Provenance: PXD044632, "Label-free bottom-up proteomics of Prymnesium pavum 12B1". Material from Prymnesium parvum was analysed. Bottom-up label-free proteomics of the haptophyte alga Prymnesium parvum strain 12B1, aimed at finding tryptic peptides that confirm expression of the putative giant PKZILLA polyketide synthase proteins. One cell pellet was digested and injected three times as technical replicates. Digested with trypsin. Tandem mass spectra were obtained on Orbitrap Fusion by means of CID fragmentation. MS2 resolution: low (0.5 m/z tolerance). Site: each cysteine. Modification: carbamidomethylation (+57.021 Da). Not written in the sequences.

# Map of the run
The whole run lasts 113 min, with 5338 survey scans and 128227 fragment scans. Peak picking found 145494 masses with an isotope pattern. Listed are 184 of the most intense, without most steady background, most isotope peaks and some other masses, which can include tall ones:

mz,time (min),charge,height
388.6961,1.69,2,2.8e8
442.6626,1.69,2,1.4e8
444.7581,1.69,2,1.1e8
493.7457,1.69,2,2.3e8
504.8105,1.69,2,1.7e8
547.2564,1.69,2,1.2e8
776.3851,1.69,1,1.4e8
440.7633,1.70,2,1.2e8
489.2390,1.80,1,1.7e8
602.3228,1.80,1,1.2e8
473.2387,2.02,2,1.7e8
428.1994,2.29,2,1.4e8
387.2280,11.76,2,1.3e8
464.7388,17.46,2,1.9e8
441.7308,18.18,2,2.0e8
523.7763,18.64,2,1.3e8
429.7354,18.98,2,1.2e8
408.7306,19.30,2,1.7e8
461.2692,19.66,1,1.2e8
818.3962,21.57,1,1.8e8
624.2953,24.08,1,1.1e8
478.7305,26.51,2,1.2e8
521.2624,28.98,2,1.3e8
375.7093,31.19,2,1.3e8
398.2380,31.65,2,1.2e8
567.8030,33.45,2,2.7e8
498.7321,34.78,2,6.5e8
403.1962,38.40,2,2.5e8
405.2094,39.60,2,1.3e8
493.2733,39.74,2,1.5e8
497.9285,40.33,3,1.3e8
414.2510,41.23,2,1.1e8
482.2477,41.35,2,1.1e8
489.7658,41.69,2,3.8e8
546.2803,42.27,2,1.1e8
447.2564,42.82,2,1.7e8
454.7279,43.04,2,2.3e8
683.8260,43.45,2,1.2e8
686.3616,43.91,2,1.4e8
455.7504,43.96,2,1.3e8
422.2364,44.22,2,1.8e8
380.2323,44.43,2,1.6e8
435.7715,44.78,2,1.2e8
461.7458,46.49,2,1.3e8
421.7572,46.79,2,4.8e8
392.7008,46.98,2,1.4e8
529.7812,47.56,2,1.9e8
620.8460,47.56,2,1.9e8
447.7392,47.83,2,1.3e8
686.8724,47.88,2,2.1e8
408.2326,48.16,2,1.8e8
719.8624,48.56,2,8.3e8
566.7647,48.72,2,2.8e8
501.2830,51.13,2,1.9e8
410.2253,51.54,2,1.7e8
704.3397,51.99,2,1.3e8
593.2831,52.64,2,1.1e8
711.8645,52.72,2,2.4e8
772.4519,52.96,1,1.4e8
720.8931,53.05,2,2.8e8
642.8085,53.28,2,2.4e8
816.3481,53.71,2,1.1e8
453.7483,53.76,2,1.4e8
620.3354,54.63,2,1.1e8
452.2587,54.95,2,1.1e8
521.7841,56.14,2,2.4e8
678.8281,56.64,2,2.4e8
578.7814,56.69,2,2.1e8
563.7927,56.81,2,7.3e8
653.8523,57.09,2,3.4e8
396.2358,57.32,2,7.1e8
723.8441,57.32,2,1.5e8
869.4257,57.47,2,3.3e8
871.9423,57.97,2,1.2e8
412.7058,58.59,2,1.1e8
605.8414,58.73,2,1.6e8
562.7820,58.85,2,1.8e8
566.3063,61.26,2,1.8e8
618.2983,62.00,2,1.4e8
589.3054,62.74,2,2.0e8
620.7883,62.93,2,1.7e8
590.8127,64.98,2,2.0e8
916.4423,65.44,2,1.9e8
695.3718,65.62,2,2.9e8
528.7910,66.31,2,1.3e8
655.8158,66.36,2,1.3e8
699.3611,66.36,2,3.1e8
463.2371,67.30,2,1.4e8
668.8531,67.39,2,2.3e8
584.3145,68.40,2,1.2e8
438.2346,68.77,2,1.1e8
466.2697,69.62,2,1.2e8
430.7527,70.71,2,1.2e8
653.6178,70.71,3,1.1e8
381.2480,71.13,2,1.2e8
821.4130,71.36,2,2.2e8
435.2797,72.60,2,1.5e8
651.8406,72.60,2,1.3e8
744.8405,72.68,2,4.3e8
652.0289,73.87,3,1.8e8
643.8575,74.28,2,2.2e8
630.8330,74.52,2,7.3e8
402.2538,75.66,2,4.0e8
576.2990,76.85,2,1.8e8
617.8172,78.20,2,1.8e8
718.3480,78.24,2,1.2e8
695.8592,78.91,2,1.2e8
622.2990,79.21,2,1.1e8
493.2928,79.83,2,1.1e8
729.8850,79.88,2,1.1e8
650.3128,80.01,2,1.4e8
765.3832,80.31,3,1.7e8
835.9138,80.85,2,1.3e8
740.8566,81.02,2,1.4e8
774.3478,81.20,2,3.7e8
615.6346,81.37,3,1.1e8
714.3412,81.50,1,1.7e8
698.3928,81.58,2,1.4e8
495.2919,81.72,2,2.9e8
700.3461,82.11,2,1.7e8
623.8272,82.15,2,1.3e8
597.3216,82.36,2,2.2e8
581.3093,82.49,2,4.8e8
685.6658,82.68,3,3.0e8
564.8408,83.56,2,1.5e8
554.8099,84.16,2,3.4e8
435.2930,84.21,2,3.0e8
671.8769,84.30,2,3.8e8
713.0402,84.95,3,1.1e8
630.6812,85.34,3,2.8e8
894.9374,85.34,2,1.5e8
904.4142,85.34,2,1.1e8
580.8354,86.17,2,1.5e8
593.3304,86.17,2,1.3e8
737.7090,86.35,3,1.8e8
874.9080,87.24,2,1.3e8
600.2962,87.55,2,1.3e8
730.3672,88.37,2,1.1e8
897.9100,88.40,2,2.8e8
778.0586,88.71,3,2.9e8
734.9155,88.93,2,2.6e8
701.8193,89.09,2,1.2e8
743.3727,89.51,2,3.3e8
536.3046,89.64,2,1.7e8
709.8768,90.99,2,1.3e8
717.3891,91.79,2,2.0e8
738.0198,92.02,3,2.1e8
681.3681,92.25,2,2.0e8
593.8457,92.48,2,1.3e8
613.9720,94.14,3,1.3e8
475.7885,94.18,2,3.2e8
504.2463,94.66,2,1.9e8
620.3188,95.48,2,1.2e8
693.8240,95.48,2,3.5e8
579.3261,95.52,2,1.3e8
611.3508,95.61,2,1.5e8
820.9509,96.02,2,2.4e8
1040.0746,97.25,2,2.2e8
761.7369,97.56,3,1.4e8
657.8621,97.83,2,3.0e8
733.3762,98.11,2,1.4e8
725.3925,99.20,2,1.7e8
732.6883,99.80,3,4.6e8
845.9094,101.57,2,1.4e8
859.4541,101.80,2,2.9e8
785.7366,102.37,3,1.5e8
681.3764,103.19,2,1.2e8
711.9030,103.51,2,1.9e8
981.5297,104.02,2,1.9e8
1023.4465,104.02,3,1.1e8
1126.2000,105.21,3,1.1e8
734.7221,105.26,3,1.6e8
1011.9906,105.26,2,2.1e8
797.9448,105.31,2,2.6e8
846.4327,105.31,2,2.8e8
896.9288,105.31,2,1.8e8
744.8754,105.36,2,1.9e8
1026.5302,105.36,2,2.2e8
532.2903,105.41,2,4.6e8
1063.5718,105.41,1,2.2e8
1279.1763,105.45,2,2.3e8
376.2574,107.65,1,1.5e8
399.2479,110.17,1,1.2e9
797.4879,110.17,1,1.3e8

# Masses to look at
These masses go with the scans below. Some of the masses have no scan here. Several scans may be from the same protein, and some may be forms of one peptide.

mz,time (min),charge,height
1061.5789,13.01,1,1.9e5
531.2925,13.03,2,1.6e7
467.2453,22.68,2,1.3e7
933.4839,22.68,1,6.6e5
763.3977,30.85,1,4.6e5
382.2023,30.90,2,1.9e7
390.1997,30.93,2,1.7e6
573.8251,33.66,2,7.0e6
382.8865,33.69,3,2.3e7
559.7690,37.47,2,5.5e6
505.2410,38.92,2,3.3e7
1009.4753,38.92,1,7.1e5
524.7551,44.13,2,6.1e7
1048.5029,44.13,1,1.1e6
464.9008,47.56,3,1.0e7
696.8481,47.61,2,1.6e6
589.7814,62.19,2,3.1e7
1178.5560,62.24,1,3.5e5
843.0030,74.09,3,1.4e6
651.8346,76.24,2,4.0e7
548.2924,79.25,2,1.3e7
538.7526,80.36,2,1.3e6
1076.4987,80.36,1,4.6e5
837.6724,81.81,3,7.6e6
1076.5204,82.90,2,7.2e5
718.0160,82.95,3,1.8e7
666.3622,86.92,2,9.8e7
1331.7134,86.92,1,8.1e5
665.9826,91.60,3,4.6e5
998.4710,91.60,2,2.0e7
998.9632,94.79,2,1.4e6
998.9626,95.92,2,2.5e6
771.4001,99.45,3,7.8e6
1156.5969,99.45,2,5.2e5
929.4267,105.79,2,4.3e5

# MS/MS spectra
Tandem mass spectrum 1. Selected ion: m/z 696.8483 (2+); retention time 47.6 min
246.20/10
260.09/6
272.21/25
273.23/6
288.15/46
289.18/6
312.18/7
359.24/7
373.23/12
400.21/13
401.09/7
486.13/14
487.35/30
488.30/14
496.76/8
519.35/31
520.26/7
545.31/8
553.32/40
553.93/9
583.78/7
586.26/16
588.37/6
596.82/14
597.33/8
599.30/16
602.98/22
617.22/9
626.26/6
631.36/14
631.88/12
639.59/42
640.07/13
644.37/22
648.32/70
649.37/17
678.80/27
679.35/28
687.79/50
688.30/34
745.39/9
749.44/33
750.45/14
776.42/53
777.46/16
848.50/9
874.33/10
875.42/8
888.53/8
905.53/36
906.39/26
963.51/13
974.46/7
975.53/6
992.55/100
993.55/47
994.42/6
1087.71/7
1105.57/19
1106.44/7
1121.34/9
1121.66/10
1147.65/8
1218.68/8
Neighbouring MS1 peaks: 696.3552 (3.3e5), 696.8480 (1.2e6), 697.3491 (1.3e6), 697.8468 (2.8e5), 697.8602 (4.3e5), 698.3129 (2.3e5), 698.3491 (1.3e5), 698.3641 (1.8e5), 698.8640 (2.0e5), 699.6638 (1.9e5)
Fragment assignments: 992.55 y8, 648.32 y5, 776.42 y6, 687.79 prec-18^2+, 993.55 y8 isotope, 288.15 b3, 553.32 y9^2+, 905.53 y7, 519.35 y4, 906.39 y7 isotope, 602.98 y10^2+, 1105.57 y9, 649.37 y5 isotope, 599.30 b6-18, 777.46 y6 isotope, 631.36 y11^2+ or y5-17, 488.30 b5, 373.23 a4, 246.20 y2, 874.33 b8, 745.39 b7, 617.22 b6, 496.76 y8^2+, 1218.68 b11, 888.53 y7-17, 1147.65 b10, 974.46 y8-18, 359.24 y3, 520.26 y4 isotope, 1106.44 y9 isotope, 1087.71 y9-18, 260.09 a3
Proposed peptides:
1. MGVLSEKECIAR [99%]
Protein: GS catalytic domain-containing protein (AB1Y20_014018, A0AB34II45)

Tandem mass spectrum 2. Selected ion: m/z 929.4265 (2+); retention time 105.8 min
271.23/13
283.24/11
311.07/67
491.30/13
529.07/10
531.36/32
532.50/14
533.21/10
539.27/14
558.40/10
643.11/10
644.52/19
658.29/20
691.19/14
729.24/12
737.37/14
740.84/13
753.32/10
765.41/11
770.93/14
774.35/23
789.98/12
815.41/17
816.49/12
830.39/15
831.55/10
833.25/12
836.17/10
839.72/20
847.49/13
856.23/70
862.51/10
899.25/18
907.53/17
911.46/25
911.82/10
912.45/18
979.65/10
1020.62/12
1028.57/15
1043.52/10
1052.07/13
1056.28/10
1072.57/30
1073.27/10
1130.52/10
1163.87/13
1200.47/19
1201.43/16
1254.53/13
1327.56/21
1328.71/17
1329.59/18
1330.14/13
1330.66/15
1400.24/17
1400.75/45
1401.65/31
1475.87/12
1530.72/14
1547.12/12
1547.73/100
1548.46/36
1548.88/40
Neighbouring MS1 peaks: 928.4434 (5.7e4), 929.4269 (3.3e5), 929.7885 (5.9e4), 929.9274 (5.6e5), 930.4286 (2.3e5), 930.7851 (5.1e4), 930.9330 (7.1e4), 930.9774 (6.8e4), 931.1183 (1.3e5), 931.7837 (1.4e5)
Fragment assignments: 1547.73 b14, 311.07 y2, 1400.75 b13, 531.36 b4, 1401.65 b13 isotope, 1072.57 b9, 1327.56 y12, 658.29 y5, 1200.47 b11, 644.52 b5, 1329.59 b12, 1328.71 y12 isotope, 1201.43 b11 isotope, 1028.57 y9, 830.39 b7, 1530.72 b14-17, 532.50 b4 isotope, 271.23 b2, 729.24 y6, 529.07 y4
Proposed peptides:
1. [+27.9949]-ELLFLDANQGAEAFYE [90%]
Protein: GS catalytic domain-containing protein (AB1Y20_014018, A0AB34II45)

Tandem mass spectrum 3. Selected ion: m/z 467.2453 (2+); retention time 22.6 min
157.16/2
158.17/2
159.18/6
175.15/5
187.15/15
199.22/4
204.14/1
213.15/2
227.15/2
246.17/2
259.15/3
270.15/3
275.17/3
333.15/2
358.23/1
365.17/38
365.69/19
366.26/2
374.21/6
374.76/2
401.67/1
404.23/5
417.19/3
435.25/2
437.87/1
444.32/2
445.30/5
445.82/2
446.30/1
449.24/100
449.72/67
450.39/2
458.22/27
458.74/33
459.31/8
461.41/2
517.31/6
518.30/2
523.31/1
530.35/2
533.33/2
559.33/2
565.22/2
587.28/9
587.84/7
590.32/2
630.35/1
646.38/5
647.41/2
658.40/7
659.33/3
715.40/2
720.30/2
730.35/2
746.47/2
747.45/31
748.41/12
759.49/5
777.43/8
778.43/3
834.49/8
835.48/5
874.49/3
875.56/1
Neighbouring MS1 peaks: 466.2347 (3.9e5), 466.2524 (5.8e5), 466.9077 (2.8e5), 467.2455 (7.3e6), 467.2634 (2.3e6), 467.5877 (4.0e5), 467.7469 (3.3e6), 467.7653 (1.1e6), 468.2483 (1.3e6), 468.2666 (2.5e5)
Fragment assignments: 747.45 y7, 458.22 prec-18^2+, 187.15 b2, 748.41 y7 isotope, 834.49 y8, 159.18 a2, 374.21 y7^2+, 517.31 y5, 646.38 y6, 404.23 y4, 835.48 y8 isotope, 270.15 b3-18, 259.15 y5^2+, 275.17 y3, 659.33 b6, 417.19 b4, 518.30 y5 isotope, 647.41 y6 isotope, 530.35 b5, 204.14 y2
Proposed peptides:
1. VSTEIEAGK [99%]
Protein: GS catalytic domain-containing protein (AB1Y20_014018, A0AB34II45)

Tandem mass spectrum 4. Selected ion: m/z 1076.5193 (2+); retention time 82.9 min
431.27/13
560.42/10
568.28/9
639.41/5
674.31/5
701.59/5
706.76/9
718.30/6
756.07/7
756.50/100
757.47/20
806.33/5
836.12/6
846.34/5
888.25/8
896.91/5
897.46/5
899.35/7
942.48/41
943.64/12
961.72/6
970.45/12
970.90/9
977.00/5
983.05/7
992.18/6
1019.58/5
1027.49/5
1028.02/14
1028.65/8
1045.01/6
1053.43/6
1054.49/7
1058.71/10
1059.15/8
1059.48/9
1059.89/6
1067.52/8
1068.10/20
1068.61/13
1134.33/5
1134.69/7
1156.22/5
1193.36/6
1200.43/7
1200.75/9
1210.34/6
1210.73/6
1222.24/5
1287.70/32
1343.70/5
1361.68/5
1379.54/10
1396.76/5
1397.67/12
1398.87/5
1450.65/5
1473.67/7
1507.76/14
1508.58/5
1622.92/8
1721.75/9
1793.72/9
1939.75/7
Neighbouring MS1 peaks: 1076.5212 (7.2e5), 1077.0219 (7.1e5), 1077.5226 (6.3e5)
Fragment assignments: 756.50 y7, 942.48 y8, 1287.70 y11, 757.47 y7 isotope, 1507.76 y13, 431.27 y4, 943.64 y8 isotope, 970.45 y17^2+, 560.42 y5, 1379.54 b12-17, 1200.75 y10, 1721.75 b15, 1067.52 prec-18^2+, 1054.49 y9-17, 1939.75 y17, 1210.73 b11, 1396.76 b12, 896.91 y16^2+, 1508.58 y13 isotope, 674.31 a7, 1450.65 y12
Proposed peptides:
1. VIFNGNGYSEEWPVEAGKR [99%]
Protein: GS catalytic domain-containing protein (AB1Y20_014018, A0AB34II45)

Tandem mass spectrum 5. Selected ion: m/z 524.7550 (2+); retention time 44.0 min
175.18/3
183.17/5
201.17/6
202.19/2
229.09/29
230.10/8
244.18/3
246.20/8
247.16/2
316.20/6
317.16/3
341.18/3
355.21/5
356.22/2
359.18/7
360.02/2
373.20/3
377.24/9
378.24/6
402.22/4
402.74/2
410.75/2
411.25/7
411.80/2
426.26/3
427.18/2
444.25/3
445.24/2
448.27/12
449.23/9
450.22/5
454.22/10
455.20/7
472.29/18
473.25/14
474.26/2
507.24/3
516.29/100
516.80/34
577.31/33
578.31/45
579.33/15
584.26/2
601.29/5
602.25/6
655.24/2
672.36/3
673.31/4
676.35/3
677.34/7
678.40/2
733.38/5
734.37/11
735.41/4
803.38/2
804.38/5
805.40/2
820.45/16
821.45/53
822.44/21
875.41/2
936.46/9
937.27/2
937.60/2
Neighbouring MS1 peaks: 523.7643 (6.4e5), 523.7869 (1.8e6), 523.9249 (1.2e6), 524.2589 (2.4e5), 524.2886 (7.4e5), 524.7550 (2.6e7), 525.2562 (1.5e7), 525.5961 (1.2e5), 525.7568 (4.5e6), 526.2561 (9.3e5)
Fragment assignments: 577.31 y5, 229.09 b2, 472.29 b5, 820.45 y8, 448.27 y4, 454.22 b5-18, 377.24 y3, 246.20 y2, 359.18 y3-18, 201.17 a2, 316.20 b3, 601.29 b6, 733.38 y7, 355.21 b4-18, 676.35 y6, 175.18 y1, 373.20 b4, 672.36 b7, 444.25 a5, 360.02 y3-18 isotope
Proposed peptides:
1. IDSGVEAMAR [99%]
Protein: GS catalytic domain-containing protein (AB1Y20_014018, A0AB34II45)

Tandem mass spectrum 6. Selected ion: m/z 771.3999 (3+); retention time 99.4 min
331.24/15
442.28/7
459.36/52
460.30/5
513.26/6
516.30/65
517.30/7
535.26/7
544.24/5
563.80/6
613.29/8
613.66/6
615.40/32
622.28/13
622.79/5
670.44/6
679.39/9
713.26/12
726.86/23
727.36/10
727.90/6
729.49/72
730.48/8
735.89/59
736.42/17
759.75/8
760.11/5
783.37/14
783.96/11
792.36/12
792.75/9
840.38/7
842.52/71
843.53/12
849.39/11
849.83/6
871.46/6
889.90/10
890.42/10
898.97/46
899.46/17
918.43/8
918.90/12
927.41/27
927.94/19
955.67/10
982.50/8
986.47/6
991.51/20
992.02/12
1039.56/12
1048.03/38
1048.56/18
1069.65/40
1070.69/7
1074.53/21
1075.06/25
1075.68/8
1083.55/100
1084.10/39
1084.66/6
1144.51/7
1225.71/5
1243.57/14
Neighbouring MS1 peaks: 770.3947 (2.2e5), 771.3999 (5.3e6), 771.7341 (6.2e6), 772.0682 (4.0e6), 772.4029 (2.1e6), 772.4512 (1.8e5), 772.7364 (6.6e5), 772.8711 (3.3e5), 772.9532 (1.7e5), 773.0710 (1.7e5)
Fragment assignments: 1083.55 b21^2+, 729.49 y7, 842.52 y8, 516.30 y5, 735.89 b14^2+, 459.36 y4, 898.97 b17^2+, 1069.65 y10, 1048.03 b20^2+, 615.40 y6, 927.41 b18^2+, 726.86 b14-18^2+, 1074.53 b21-18^2+, 991.51 b19^2+, 331.24 y3, 1243.57 b12, 783.37 b15-18^2+, 622.28 b12^2+, 713.26 b6, 792.36 b15^2+, 843.53 y8 isotope, 849.39 b16^2+, 955.67 y9, 890.42 b17-17^2+ or b17-18^2+, 679.39 b13^2+, 918.43 b18-18^2+, 613.29 y12^2+ or b12-18^2+, 982.50 b19-18^2+, 730.48 y7 isotope, 1144.51 b11, 1070.69 y10 isotope, 442.28 y4-17, 517.30 y5 isotope, 840.38 b16-18^2+, 670.44 b13-18^2+, 986.47 b9, 563.80 b11-18^2+, 513.26 b4, 871.46 b8, 460.30 y4 isotope, 1225.71 y12, 544.24 b10^2+
Proposed peptides:
1. HNNFSLGTDTGVNLLNVGQIAK [99%]
Protein: GS catalytic domain-containing protein (AB1Y20_014018, A0AB34II45)

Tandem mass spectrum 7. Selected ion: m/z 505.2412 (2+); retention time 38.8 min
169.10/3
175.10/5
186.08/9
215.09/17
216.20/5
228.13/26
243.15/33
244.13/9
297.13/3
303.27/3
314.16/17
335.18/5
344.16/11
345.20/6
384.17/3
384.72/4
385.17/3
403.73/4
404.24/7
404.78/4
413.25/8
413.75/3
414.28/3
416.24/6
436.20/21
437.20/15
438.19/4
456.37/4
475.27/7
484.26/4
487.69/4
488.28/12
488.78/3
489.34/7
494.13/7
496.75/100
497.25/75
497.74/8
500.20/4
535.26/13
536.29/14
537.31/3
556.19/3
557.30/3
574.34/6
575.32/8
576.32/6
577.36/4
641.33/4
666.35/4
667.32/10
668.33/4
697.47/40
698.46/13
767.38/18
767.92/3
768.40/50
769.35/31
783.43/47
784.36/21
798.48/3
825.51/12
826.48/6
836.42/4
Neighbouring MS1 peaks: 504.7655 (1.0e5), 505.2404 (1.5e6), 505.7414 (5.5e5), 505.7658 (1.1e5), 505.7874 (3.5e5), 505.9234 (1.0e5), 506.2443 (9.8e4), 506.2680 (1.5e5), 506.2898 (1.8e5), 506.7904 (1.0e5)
Fragment assignments: 243.15 b2, 436.20 y3, 767.38 y6, 215.09 a2, 535.26 y4, 344.16 b3, 475.27 b4, 574.34 b5, 335.18 y2, 175.10 y1, 666.35 y5, 556.19 b5-18, 384.17 y6^2+
Proposed peptides:
1. LETMVTCR [99%]
Protein: GS catalytic domain-containing protein (AB1Y20_014018, A0AB34II45)

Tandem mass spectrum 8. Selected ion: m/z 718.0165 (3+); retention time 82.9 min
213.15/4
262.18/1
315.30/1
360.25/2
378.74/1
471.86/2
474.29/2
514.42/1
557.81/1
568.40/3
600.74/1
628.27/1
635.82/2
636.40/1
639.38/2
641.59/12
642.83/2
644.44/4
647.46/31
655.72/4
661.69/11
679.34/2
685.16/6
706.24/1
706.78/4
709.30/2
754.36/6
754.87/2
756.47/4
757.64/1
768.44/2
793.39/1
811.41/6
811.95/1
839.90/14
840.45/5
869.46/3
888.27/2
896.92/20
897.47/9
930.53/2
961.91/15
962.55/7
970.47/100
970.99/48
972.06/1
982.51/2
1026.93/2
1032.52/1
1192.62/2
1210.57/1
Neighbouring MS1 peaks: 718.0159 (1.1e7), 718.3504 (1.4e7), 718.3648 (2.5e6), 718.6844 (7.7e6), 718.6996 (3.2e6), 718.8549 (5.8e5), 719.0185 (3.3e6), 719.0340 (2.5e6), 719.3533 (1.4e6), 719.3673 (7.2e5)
Fragment assignments: 970.47 y17^2+, 647.46 y17^3+, 896.92 y16^2+ or b16^2+, 961.91 y17-17^2+ or y17-18^2+, 839.90 y15^2+, 641.59 y17-18^3+ or y6-18, 754.36 y13^2+, 811.41 y14^2+, 213.15 b2, 644.44 y11^2+, 756.47 y7, 757.64 y7 isotope
Proposed peptides:
1. VIFNGNGYSEEWPVEAGKR [99%]
Protein: GS catalytic domain-containing protein (AB1Y20_014018, A0AB34II45)

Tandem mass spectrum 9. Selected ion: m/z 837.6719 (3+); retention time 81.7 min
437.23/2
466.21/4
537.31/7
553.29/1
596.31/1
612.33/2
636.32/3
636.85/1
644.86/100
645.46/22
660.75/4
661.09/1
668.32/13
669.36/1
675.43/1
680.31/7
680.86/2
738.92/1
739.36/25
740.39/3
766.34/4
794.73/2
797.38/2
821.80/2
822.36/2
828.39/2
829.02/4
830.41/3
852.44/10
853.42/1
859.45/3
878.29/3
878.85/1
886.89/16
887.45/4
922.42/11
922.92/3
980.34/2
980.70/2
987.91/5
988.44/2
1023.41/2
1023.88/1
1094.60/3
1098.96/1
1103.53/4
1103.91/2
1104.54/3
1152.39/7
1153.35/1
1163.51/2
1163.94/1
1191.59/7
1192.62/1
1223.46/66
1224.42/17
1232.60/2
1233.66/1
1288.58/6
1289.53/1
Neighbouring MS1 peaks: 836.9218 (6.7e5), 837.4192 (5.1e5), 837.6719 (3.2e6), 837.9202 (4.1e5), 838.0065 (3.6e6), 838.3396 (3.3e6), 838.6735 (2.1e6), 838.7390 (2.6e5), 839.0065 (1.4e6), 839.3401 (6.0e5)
Fragment assignments: 644.86 y11^2+, 1223.46 b10, 739.36 y6, 1224.42 b10 isotope, 886.89 b15^2+, 668.32 y5, 922.42 b16^2+, 852.44 y7, 1152.39 b9, 680.31 y12^2+, 537.31 y4, 1191.59 y10, 1288.58 y11, 987.91 b17^2+, 466.21 y3, 660.75 b11^2+, 766.34 b13^2+, 1103.53 b19^2+, 740.39 y6 isotope, 980.34 y8, 1023.41 b18^2+, 853.42 y7 isotope, 1289.53 y11 isotope, 1153.35 b9 isotope, 1192.62 y10 isotope, 669.36 y5 isotope
Proposed peptides:
1. GQEMCDHYMAPPNQLAMACMR [99%]
Protein: GS catalytic domain-containing protein (AB1Y20_014018, A0AB34II45)

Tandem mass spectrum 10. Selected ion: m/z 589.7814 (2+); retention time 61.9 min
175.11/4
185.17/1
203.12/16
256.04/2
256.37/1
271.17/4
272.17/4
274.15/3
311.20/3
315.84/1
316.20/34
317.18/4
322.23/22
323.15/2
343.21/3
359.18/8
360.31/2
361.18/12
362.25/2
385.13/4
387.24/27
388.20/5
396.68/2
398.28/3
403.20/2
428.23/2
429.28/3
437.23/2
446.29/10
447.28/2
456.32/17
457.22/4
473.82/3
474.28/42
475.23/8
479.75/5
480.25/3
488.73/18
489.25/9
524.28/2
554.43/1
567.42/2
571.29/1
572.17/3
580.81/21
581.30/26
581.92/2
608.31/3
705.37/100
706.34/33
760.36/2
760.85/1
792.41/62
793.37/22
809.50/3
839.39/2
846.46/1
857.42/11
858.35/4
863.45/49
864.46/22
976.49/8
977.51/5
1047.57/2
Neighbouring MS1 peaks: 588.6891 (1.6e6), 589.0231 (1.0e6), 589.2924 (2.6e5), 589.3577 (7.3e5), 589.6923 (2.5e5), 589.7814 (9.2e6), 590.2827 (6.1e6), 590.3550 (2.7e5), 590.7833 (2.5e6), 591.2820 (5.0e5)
Fragment assignments: 705.37 y6, 792.41 y7, 863.45 y8, 474.28 b5, 316.20 b3, 706.34 y6 isotope, 387.24 b4, 793.37 y7 isotope, 322.23 y2, 864.46 y8 isotope, 580.81 prec-18^2+, 488.73 y9^2+, 456.32 b5-18, 203.12 b2, 857.42 b9, 446.29 a5, 976.49 y9, 359.18 a4, 475.23 b5 isotope, 977.51 y9 isotope, 479.75 y9-18^2+, 388.20 b4 isotope, 858.35 b9 isotope, 457.22 b5-18 isotope, 608.31 y5, 396.68 y7^2+, 524.28 y10^2+, 437.23 y3, 839.39 b9-18, 571.29 b6
Proposed peptides:
1. MAIASPGNDFR [99%]
Protein: GS catalytic domain-containing protein (AB1Y20_014018, A0AB34II45)

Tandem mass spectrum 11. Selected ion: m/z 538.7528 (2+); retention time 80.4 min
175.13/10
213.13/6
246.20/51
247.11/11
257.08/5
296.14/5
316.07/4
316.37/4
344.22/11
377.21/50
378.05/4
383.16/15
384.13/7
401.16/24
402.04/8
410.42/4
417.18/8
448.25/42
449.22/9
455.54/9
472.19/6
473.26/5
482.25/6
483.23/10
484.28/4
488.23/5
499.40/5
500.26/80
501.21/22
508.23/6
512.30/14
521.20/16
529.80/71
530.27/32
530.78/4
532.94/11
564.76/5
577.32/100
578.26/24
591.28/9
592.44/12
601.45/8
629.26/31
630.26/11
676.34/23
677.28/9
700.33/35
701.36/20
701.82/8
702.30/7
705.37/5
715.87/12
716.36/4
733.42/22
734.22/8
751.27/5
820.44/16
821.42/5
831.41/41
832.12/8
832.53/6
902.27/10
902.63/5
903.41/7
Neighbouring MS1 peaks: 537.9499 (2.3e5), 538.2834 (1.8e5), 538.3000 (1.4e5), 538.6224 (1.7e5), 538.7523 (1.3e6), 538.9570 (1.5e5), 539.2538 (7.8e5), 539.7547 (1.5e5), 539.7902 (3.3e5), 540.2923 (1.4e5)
Compared with scan 5, this peptide measures about 28.00 Da heavier. Recurring here: scan 5's y1, y2, y3, y4, y5, y6, y7 and y8. Shifted by that mass: that scan's b2 to 257.08, b3 to 344.22, b4 to 401.16, b5 to 500.26, b6 to 629.26.
Fragment assignments: 577.32 y5, 500.26 b5, 529.80 prec-18^2+, 246.20 y2, 377.21 y3, 448.25 y4, 831.41 b8, 700.33 b7, 629.26 b6, 578.26 y5 isotope, 401.16 b4, 676.34 y6, 501.21 b5 isotope, 733.42 y7, 701.36 b7 isotope, 820.44 y8, 383.16 b4-18, 344.22 b3, 630.26 b6 isotope, 902.27 b9, 175.13 y1, 677.28 y6 isotope, 449.22 y4 isotope, 402.04 b4 isotope, 734.22 y7 isotope, 482.25 b5-18, 257.08 b2, 821.42 y8 isotope, 378.05 y3 isotope, 716.36 y7-17
Proposed peptides:
1. [+27.9949]-IDSGVEAMAR [90%]
Protein: GS catalytic domain-containing protein (AB1Y20_014018, A0AB34II45)

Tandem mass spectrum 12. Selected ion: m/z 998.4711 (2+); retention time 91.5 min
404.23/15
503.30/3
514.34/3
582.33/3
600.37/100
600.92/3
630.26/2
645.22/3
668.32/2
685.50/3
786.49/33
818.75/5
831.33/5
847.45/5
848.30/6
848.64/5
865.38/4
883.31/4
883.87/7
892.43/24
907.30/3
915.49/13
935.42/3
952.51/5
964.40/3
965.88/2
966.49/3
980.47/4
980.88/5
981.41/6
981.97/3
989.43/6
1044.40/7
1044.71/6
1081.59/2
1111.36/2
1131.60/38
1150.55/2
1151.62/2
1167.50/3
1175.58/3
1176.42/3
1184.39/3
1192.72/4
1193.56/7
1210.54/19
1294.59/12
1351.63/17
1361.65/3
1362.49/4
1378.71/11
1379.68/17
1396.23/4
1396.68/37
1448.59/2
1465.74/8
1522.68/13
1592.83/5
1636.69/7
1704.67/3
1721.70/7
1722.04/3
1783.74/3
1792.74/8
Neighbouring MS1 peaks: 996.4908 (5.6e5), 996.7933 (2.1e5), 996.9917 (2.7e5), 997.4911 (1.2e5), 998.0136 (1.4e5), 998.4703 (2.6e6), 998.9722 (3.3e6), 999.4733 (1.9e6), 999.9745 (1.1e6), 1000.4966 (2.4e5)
Against scan 4, this peptide measures about 156.10 Da lighter. Shared peaks include scan 4's b11, b12 and b15. Shifted by that mass: scan 4's y5 to 404.23 (y4 here), y7 to 600.37 (y6 here), y8 to 786.49 (y7 here), y10 to 1044.40 (y9 here), y11 to 1131.60 (y10 here).
Fragment assignments: 600.37 y6, 1131.60 y10, 1396.68 b12, 786.49 y7, 892.43 y16^2+, 1210.54 b11, 1351.63 y12, 1379.68 b12-17, 404.23 y4, 1522.68 y14, 915.49 y8, 1294.59 y11, 1378.71 b12-18, 1465.74 y13, 1792.74 b16, 1044.40 y9, 1193.56 b11-17, 1721.70 b15, 1636.69 y15, 848.30 b8-17, 1592.83 b14, 847.45 b8-18, 952.51 b9, 865.38 b8, 582.33 y6-18, 685.50 b7-17, 935.42 b9-17, 514.34 b5-17, 1704.67 b15-17, 1783.74 y16, 645.22 b6, 1081.59 b10, 1448.59 y13-17
Proposed peptides:
1. VIFNGNGYSEEWPVEAGK [99%]
Protein: GS catalytic domain-containing protein (AB1Y20_014018, A0AB34II45)

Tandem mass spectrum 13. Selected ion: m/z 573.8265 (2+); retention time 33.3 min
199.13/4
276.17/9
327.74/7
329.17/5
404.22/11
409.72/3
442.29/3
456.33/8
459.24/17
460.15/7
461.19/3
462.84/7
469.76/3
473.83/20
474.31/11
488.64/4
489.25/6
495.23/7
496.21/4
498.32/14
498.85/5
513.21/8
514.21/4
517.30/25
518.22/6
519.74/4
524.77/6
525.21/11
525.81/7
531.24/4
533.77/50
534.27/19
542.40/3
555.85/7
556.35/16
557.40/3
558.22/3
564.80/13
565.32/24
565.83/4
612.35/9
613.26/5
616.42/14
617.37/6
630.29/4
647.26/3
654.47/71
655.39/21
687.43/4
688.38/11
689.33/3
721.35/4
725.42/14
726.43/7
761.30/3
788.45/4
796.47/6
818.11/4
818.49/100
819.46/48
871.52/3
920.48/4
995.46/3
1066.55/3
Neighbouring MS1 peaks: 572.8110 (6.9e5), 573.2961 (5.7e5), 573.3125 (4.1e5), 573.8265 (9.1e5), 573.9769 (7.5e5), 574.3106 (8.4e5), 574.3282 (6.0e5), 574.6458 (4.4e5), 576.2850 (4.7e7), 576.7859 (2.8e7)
Fragment assignments: 818.49 y7, 819.46 y7 isotope, 473.83 y8^2+, 459.24 y4, 564.80 prec-18^2+, 688.38 b6, 460.15 y4 isotope, 329.17 b3, 721.35 y6, 689.33 b6 isotope, 409.72 y7^2+, 442.29 y4-17, 871.52 a8
Proposed peptides:
1. SLKPYVPNTK [98%]
Protein: GS catalytic domain-containing protein (AB1Y20_014018, A0AB34II45)

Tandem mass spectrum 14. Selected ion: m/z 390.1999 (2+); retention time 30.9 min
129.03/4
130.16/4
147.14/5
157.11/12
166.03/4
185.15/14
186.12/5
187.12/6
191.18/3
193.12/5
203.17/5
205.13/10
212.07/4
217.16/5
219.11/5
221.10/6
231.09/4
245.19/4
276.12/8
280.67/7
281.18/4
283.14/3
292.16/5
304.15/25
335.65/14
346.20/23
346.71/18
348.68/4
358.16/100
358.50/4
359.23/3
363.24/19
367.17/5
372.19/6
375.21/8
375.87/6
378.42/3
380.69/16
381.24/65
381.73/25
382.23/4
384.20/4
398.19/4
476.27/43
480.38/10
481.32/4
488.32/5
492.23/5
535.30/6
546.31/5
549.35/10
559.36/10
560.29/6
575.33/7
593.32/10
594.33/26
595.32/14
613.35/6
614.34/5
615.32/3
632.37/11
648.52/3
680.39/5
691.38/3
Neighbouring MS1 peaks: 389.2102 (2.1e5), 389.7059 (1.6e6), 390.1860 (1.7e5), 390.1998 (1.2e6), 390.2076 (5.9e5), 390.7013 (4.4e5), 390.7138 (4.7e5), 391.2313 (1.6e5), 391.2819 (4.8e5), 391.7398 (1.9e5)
Fragment assignments: 381.24 prec-18^2+, 476.27 y4, 304.15 b3, 346.20 y3-17, 363.24 y3, 632.37 y6, 205.13 b2, 276.12 y2 or a3, 575.33 y5, 187.12 b2-18, 147.14 y1
Proposed peptides:
1. M[+15.9949]GVLSEK [99%]
Protein: GS catalytic domain-containing protein (AB1Y20_014018, A0AB34II45)

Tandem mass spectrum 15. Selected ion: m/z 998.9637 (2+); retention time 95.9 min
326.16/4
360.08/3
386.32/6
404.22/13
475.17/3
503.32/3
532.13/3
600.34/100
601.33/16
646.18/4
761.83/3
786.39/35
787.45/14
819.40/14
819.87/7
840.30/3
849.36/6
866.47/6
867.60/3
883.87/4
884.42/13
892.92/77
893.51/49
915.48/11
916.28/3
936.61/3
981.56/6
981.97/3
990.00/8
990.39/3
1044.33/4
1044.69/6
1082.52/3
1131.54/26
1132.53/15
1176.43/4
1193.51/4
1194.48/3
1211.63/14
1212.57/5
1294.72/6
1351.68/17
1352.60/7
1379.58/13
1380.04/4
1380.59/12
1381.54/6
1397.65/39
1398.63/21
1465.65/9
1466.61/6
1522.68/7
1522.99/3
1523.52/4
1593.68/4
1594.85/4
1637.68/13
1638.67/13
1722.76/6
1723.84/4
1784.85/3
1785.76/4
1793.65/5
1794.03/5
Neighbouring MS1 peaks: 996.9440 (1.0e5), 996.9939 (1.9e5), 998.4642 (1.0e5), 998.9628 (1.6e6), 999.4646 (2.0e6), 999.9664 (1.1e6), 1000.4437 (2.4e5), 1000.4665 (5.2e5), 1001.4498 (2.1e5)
Against scan 12, this peptide measures about 0.99 Da heavier. Shared peaks include that scan's y7, y8, y10, y11, y12, y13, y14 and y16^2+.
Fragment assignments: 600.34 y6, 892.92 y16^2+, 1397.65 b12, 786.39 y7, 1131.54 y10, 1398.63 b12 isotope, 1351.68 y12, 601.33 y6 isotope, 1132.53 y10 isotope, 819.40 y15^2+, 787.45 y7 isotope, 1211.63 b11, 1637.68 y15, 1379.58 b12-18, 404.22 y4, 1638.67 y15 isotope, 915.48 y8, 1465.65 y13, 990.00 prec-18^2+, 1352.60 y12 isotope, 1522.68 y14, 866.47 b8, 849.36 b8-17, 386.32 y4-18, 1722.76 b15, 1466.61 y13 isotope, 1294.72 y11, 1212.57 b11 isotope, 1593.68 b14, 883.87 y16-18^2+, 646.18 b6, 1193.51 b11-18, 1594.85 b14 isotope, 1723.84 b15 isotope, 532.13 b5, 916.28 y8 isotope, 475.17 b4, 761.83 y14^2+, 1082.52 b10, 867.60 b8 isotope, 360.08 b3, 1784.85 y16, 503.32 y5
Proposed peptides:
1. VIFN[+0.9840]GNGYSEEWPVEAGK [95%]
Protein: GS catalytic domain-containing protein (AB1Y20_014018, A0AB34II45)

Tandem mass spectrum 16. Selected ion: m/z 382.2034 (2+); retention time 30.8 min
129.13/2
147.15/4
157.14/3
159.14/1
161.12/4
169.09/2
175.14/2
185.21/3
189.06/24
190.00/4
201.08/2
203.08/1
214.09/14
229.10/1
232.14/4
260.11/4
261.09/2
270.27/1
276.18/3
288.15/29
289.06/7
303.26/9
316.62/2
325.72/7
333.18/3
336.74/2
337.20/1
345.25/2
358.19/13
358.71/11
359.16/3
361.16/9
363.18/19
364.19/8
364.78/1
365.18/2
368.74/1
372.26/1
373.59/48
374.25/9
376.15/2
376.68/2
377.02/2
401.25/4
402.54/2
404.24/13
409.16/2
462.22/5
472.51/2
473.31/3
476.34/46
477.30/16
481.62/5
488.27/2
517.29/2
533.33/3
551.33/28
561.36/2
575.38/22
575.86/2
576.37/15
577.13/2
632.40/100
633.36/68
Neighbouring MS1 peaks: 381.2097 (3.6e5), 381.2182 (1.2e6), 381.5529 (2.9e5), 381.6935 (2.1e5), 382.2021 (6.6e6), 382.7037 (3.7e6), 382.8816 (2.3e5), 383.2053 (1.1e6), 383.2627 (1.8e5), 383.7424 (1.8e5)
Compared with scan 14, this peptide measures about 15.99 Da lighter. Recurring here: that scan's y1, y3, y4, y5 and y6. Moved by the same mass: that scan's b2 to 189.06, b3 to 288.15.
Fragment assignments: 632.40 y6, 373.59 prec-18^2+, 476.34 y4, 288.15 b3, 189.06 b2, 575.38 y5, 363.18 y3, 477.30 y4 isotope, 260.11 a3, 401.25 b4, 161.12 a2, 147.15 y1, 276.18 y2
Proposed peptides:
1. MGVLSEK [99%]
Protein: GS catalytic domain-containing protein (AB1Y20_014018, A0AB34II45)

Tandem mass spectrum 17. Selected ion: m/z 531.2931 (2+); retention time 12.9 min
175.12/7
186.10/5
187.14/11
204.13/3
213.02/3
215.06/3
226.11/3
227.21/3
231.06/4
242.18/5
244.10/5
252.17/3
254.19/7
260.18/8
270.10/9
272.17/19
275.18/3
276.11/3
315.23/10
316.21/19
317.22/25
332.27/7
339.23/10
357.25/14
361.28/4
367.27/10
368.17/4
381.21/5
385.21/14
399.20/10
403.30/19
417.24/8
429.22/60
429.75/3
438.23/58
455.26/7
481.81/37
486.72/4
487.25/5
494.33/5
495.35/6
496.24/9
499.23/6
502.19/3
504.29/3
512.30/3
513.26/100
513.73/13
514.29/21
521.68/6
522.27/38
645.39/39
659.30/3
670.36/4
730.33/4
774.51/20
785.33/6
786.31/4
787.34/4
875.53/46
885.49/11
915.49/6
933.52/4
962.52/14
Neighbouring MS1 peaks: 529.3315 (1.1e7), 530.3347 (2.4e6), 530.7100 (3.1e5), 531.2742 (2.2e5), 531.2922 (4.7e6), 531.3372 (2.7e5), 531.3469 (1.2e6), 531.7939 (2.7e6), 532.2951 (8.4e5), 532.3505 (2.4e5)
Relative to scan 3, the neutral mass is about 128.10 Da heavier. Shared peaks include that scan's b2, b4 and b6. Shifted by that mass: that scan's y2 to 332.27 (y3 here), y3 to 403.30 (y4 here), y5 to 645.39 (y6 here), y6 to 774.51 (y7 here), y7 to 875.53 (y8 here).
Fragment assignments: 438.23 y8^2+, 875.53 y8, 645.39 y6, 522.27 prec-18^2+, 481.81 y9^2+, 774.51 y7, 403.30 y4, 385.21 y4-18, 962.52 y9, 187.14 b2, 399.20 b4-18, 315.23 y3-17, 270.10 b3-18, 417.24 b4, 260.18 a3, 332.27 y3, 915.49 b9, 730.33 b7, 512.30 b5-18, 275.18 y2, 659.30 b6
Proposed peptides:
1. VSTEIEAGKK [99%]
Protein: GS catalytic domain-containing protein (AB1Y20_014018, A0AB34II45)

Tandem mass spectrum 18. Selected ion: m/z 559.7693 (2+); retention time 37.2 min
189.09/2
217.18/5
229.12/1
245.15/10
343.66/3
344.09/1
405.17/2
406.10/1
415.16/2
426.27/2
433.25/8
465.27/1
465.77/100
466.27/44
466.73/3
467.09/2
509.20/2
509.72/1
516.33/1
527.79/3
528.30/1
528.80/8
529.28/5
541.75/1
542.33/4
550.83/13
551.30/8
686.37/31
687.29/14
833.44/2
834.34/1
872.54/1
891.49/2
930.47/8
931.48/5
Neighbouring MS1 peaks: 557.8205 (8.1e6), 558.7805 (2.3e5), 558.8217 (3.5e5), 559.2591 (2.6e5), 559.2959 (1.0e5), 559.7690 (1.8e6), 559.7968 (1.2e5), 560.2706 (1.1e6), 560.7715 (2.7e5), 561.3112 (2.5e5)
Fragment assignments: 465.77 y8^2+, 686.37 y6, 687.29 y6 isotope, 550.83 prec-18^2+, 433.25 b4, 930.47 y8, 931.48 y8 isotope, 343.66 y6^2+, 833.44 y7, 405.17 a4, 189.09 b2, 426.27 y4, 834.34 y7 isotope
Proposed peptides:
1. TSPFPYGGHR [99%]
Protein: GS catalytic domain-containing protein (AB1Y20_014018, A0AB34II45)

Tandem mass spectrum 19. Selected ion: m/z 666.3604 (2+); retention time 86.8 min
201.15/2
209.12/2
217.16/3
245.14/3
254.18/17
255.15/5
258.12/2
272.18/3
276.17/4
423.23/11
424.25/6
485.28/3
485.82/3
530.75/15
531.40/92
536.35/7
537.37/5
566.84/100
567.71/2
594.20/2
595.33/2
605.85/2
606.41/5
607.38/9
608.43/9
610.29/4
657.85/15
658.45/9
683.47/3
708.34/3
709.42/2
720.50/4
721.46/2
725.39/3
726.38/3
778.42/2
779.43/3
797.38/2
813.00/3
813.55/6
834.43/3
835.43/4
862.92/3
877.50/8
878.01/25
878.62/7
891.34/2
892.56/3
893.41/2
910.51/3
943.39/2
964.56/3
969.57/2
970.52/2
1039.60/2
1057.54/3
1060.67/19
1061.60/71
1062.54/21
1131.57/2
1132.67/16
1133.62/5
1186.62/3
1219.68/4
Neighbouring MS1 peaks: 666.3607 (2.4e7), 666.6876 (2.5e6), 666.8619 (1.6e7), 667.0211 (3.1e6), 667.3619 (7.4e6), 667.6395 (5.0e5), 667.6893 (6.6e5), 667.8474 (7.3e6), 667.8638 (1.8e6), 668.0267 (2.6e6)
Fragment assignments: 1060.67 y9, 254.18 b3-18, 530.75 y9^2+, 423.23 y3, 607.38 y5, 536.35 y4, 276.17 y2, 720.50 y6, 892.56 b9-17, 779.43 b8-17, 708.34 b7-17, 272.18 b3, 725.39 b7, 834.43 y7, 201.15 b2, 721.46 y6 isotope, 595.33 b6-17, 893.41 b9-17 isotope, 778.42 b8-18, 1039.60 b10-17
Proposed peptides:
1. LSAPENIALFEK [99%]
Protein: GS catalytic domain-containing protein (AB1Y20_014018, A0AB34II45)

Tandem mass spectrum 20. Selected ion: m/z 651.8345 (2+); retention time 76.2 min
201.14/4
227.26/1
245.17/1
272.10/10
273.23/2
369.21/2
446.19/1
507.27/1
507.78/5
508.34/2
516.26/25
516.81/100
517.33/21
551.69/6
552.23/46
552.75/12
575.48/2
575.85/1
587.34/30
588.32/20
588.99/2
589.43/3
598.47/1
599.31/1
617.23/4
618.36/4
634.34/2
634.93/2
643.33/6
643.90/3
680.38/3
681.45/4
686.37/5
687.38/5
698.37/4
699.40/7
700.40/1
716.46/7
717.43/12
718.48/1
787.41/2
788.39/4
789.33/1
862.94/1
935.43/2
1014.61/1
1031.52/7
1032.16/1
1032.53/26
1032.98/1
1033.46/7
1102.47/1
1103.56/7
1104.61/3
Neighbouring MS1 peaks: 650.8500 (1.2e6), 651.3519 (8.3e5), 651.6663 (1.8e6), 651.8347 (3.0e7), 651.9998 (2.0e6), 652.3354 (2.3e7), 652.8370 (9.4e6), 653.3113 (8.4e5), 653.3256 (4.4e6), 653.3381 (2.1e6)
Fragment assignments: 552.23 y10^2+, 587.34 y5, 516.26 b5, 272.10 b3, 716.46 b7, 1031.52 y9, 686.37 y6, 698.37 b7-18, 617.23 b6, 201.14 b2, 787.41 y7
Proposed peptides:
1. SIAPFTVPAEDR [99%]
Protein: GS catalytic domain-containing protein (AB1Y20_014018, A0AB34II45)

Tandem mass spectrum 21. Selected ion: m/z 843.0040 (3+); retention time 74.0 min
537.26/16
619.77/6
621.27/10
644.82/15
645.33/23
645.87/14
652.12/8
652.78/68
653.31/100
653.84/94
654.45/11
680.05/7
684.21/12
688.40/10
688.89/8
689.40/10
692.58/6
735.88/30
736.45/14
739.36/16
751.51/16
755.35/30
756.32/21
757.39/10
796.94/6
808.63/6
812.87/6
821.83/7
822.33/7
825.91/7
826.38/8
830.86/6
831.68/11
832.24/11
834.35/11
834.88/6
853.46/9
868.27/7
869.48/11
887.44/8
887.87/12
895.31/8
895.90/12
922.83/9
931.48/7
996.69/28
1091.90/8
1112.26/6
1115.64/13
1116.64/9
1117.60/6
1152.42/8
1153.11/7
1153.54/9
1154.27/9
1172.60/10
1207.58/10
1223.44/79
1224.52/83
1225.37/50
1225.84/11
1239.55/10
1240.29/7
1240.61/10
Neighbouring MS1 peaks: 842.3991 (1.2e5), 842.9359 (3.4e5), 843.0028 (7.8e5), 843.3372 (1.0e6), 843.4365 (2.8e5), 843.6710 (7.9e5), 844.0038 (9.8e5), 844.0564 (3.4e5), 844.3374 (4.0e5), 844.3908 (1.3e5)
Relative to scan 9, the neutral mass is about 16.00 Da heavier. Shared peaks include scan 9's b9, b10 and y4. Shifted by that mass, divided by the ion's charge: scan 9's y5 to 684.21, y6 to 755.35, y7 to 868.27, y10 to 1207.58, y11^2+ to 652.78.
Fragment assignments: 1223.44 b10, 652.78 y11^2+, 755.35 y6, 537.26 y4, 684.21 y5, 688.40 y12^2+, 1207.58 y10, 1152.42 b9, 868.27 y7
Proposed peptides:
1. GQEMCDHYMAPPNQLAM[+15.9949]ACMR [85%]
Protein: GS catalytic domain-containing protein (AB1Y20_014018, A0AB34II45)

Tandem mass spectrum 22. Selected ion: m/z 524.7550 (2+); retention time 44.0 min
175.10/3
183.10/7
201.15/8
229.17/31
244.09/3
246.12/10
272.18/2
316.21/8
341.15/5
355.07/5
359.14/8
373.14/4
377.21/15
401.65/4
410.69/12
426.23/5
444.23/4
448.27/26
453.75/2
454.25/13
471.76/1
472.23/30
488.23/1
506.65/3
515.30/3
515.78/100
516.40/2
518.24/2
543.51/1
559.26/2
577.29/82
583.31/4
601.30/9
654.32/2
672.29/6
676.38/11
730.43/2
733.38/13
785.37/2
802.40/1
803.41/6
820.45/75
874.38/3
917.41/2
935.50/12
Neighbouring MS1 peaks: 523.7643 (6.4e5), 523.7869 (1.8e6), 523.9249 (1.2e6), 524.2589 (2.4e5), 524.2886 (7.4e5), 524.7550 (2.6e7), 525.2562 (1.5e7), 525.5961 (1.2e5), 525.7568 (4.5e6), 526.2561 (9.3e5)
Same precursor as scan 5 and at about the same time. Recurring here: that scan's y1, y2, y3, y4, y5, y6, y7 and y8.
Fragment assignments: 515.78 prec-18^2+, 577.29 y5, 820.45 y8, 229.17 b2, 472.23 b5, 448.27 y4, 377.21 y3, 733.38 y7, 454.25 b5-18, 935.50 y9, 410.69 y8^2+, 676.38 y6, 246.12 y2, 601.30 b6, 316.21 b3, 359.14 y3-18, 201.15 a2, 672.29 b7, 355.07 b4-18, 444.23 a5, 583.31 b6-18, 373.14 b4, 874.38 b9, 175.10 y1, 654.32 b7-18, 785.37 b8-18, 917.41 y9-18, 559.26 y5-18, 802.40 y8-18
Proposed peptides:
1. IDSGVEAMAR [99%]
Protein: GS catalytic domain-containing protein (AB1Y20_014018, A0AB34II45)

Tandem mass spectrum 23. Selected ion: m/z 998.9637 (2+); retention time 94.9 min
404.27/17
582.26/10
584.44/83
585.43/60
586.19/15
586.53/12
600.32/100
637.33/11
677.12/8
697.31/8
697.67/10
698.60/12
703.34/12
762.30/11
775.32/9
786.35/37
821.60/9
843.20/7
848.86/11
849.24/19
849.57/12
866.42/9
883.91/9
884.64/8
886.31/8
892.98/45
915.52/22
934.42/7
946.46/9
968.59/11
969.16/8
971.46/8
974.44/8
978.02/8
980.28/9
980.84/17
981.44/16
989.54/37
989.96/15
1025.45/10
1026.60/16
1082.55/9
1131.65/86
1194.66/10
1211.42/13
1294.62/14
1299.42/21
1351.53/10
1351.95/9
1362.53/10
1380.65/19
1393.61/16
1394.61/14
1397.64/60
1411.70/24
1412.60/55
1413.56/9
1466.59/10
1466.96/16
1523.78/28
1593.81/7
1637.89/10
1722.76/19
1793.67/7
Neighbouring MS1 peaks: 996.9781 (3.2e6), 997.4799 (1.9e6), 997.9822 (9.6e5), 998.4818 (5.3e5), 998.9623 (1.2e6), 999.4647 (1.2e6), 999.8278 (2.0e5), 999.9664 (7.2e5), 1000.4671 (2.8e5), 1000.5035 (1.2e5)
Same precursor as scan 15. A modification may sit on another residue here, which would move the fragments between the two sites. The peaks in common include scan 15's y7, y8, y10, y11, y12, y14^2+, y15 and y16^2+.
Fragment assignments: 600.32 y6, 1131.65 y10, 1397.64 b12, 892.98 y16^2+, 786.35 y7, 989.54 prec-18^2+, 1523.78 y14, 915.52 y8, 1380.65 b12-17, 849.24 b8-17, 1722.76 b15, 404.27 y4, 1026.60 y9-18, 1294.62 y11, 1211.42 b11, 703.34 b7, 762.30 y14^2+, 1466.59 y13, 1351.53 y12, 1637.89 y15, 1194.66 b11-17, 1082.55 b10, 866.42 b8, 1793.67 b16, 1593.81 b14
Proposed peptides:
1. VIFNGN[+0.9840]GYSEEWPVEAGK [95%]
Protein: GS catalytic domain-containing protein (AB1Y20_014018, A0AB34II45)

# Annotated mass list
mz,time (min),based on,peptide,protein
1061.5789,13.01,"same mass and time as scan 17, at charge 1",VSTEIEAGKK,GS catalytic domain-containing protein (A0AB34II45)
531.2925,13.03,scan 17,VSTEIEAGKK,GS catalytic domain-containing protein (A0AB34II45)
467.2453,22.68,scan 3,VSTEIEAGK,GS catalytic domain-containing protein (A0AB34II45)
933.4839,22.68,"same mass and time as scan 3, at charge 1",VSTEIEAGK,GS catalytic domain-containing protein (A0AB34II45)
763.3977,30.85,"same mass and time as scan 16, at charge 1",MGVLSEK,GS catalytic domain-containing protein (A0AB34II45)
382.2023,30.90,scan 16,MGVLSEK,GS catalytic domain-containing protein (A0AB34II45)
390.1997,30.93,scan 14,M[+15.9949]GVLSEK,GS catalytic domain-containing protein (A0AB34II45)
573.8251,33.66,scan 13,SLKPYVPNTK,GS catalytic domain-containing protein (A0AB34II45)
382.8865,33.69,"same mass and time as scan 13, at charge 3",SLKPYVPNTK,GS catalytic domain-containing protein (A0AB34II45)
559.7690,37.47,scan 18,TSPFPYGGHR,GS catalytic domain-containing protein (A0AB34II45)
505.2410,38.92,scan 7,LETMVTCR,GS catalytic domain-containing protein (A0AB34II45)
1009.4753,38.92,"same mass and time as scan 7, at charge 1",LETMVTCR,GS catalytic domain-containing protein (A0AB34II45)
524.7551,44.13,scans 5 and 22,IDSGVEAMAR,GS catalytic domain-containing protein (A0AB34II45)
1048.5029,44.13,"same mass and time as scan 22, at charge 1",IDSGVEAMAR,GS catalytic domain-containing protein (A0AB34II45)
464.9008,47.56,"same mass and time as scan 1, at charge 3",MGVLSEKECIAR,GS catalytic domain-containing protein (A0AB34II45)
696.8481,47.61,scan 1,MGVLSEKECIAR,GS catalytic domain-containing protein (A0AB34II45)
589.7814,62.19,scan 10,MAIASPGNDFR,GS catalytic domain-containing protein (A0AB34II45)
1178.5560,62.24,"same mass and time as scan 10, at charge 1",MAIASPGNDFR,GS catalytic domain-containing protein (A0AB34II45)
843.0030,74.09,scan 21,GQEMCDHYMAPPNQLAM[+15.9949]ACMR,GS catalytic domain-containing protein (A0AB34II45)
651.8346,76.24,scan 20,SIAPFTVPAEDR,GS catalytic domain-containing protein (A0AB34II45)
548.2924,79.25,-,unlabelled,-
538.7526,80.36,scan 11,[+27.9949]-IDSGVEAMAR,GS catalytic domain-containing protein (A0AB34II45)
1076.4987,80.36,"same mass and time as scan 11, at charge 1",[+27.9949]-IDSGVEAMAR,GS catalytic domain-containing protein (A0AB34II45)
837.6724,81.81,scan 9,GQEMCDHYMAPPNQLAMACMR,GS catalytic domain-containing protein (A0AB34II45)
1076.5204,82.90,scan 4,VIFNGNGYSEEWPVEAGKR,GS catalytic domain-containing protein (A0AB34II45)
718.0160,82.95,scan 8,VIFNGNGYSEEWPVEAGKR,GS catalytic domain-containing protein (A0AB34II45)
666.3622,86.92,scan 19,LSAPENIALFEK,GS catalytic domain-containing protein (A0AB34II45)
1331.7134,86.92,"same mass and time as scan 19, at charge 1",LSAPENIALFEK,GS catalytic domain-containing protein (A0AB34II45)
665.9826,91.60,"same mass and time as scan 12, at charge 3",VIFNGNGYSEEWPVEAGK,GS catalytic domain-containing protein (A0AB34II45)
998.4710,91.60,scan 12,VIFNGNGYSEEWPVEAGK,GS catalytic domain-containing protein (A0AB34II45)
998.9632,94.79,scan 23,VIFNGN[+0.9840]GYSEEWPVEAGK,GS catalytic domain-containing protein (A0AB34II45)
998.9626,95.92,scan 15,VIFN[+0.9840]GNGYSEEWPVEAGK,GS catalytic domain-containing protein (A0AB34II45)
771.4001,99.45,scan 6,HNNFSLGTDTGVNLLNVGQIAK,GS catalytic domain-containing protein (A0AB34II45)
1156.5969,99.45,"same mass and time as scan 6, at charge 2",HNNFSLGTDTGVNLLNVGQIAK,GS catalytic domain-containing protein (A0AB34II45)
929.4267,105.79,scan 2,[+27.9949]-ELLFLDANQGAEAFYE,GS catalytic domain-containing protein (A0AB34II45)

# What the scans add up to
- Scans 1, 2, 3, 4, 5, 6, 7, 8, 9, 10, 11, 12, 13, 14, 15, 16, 17, 18, 19, 20, 21, 22 and 23: 16 peptides of GS catalytic domain-containing protein (AB1Y20_014018, A0AB34II45). These scans cover residues 255-275, 350-371, 399-409, 440-449, 457-468, 471-480, 510-519, 534-552, 557-590, 663-670 and 692-707 of its 707 residues.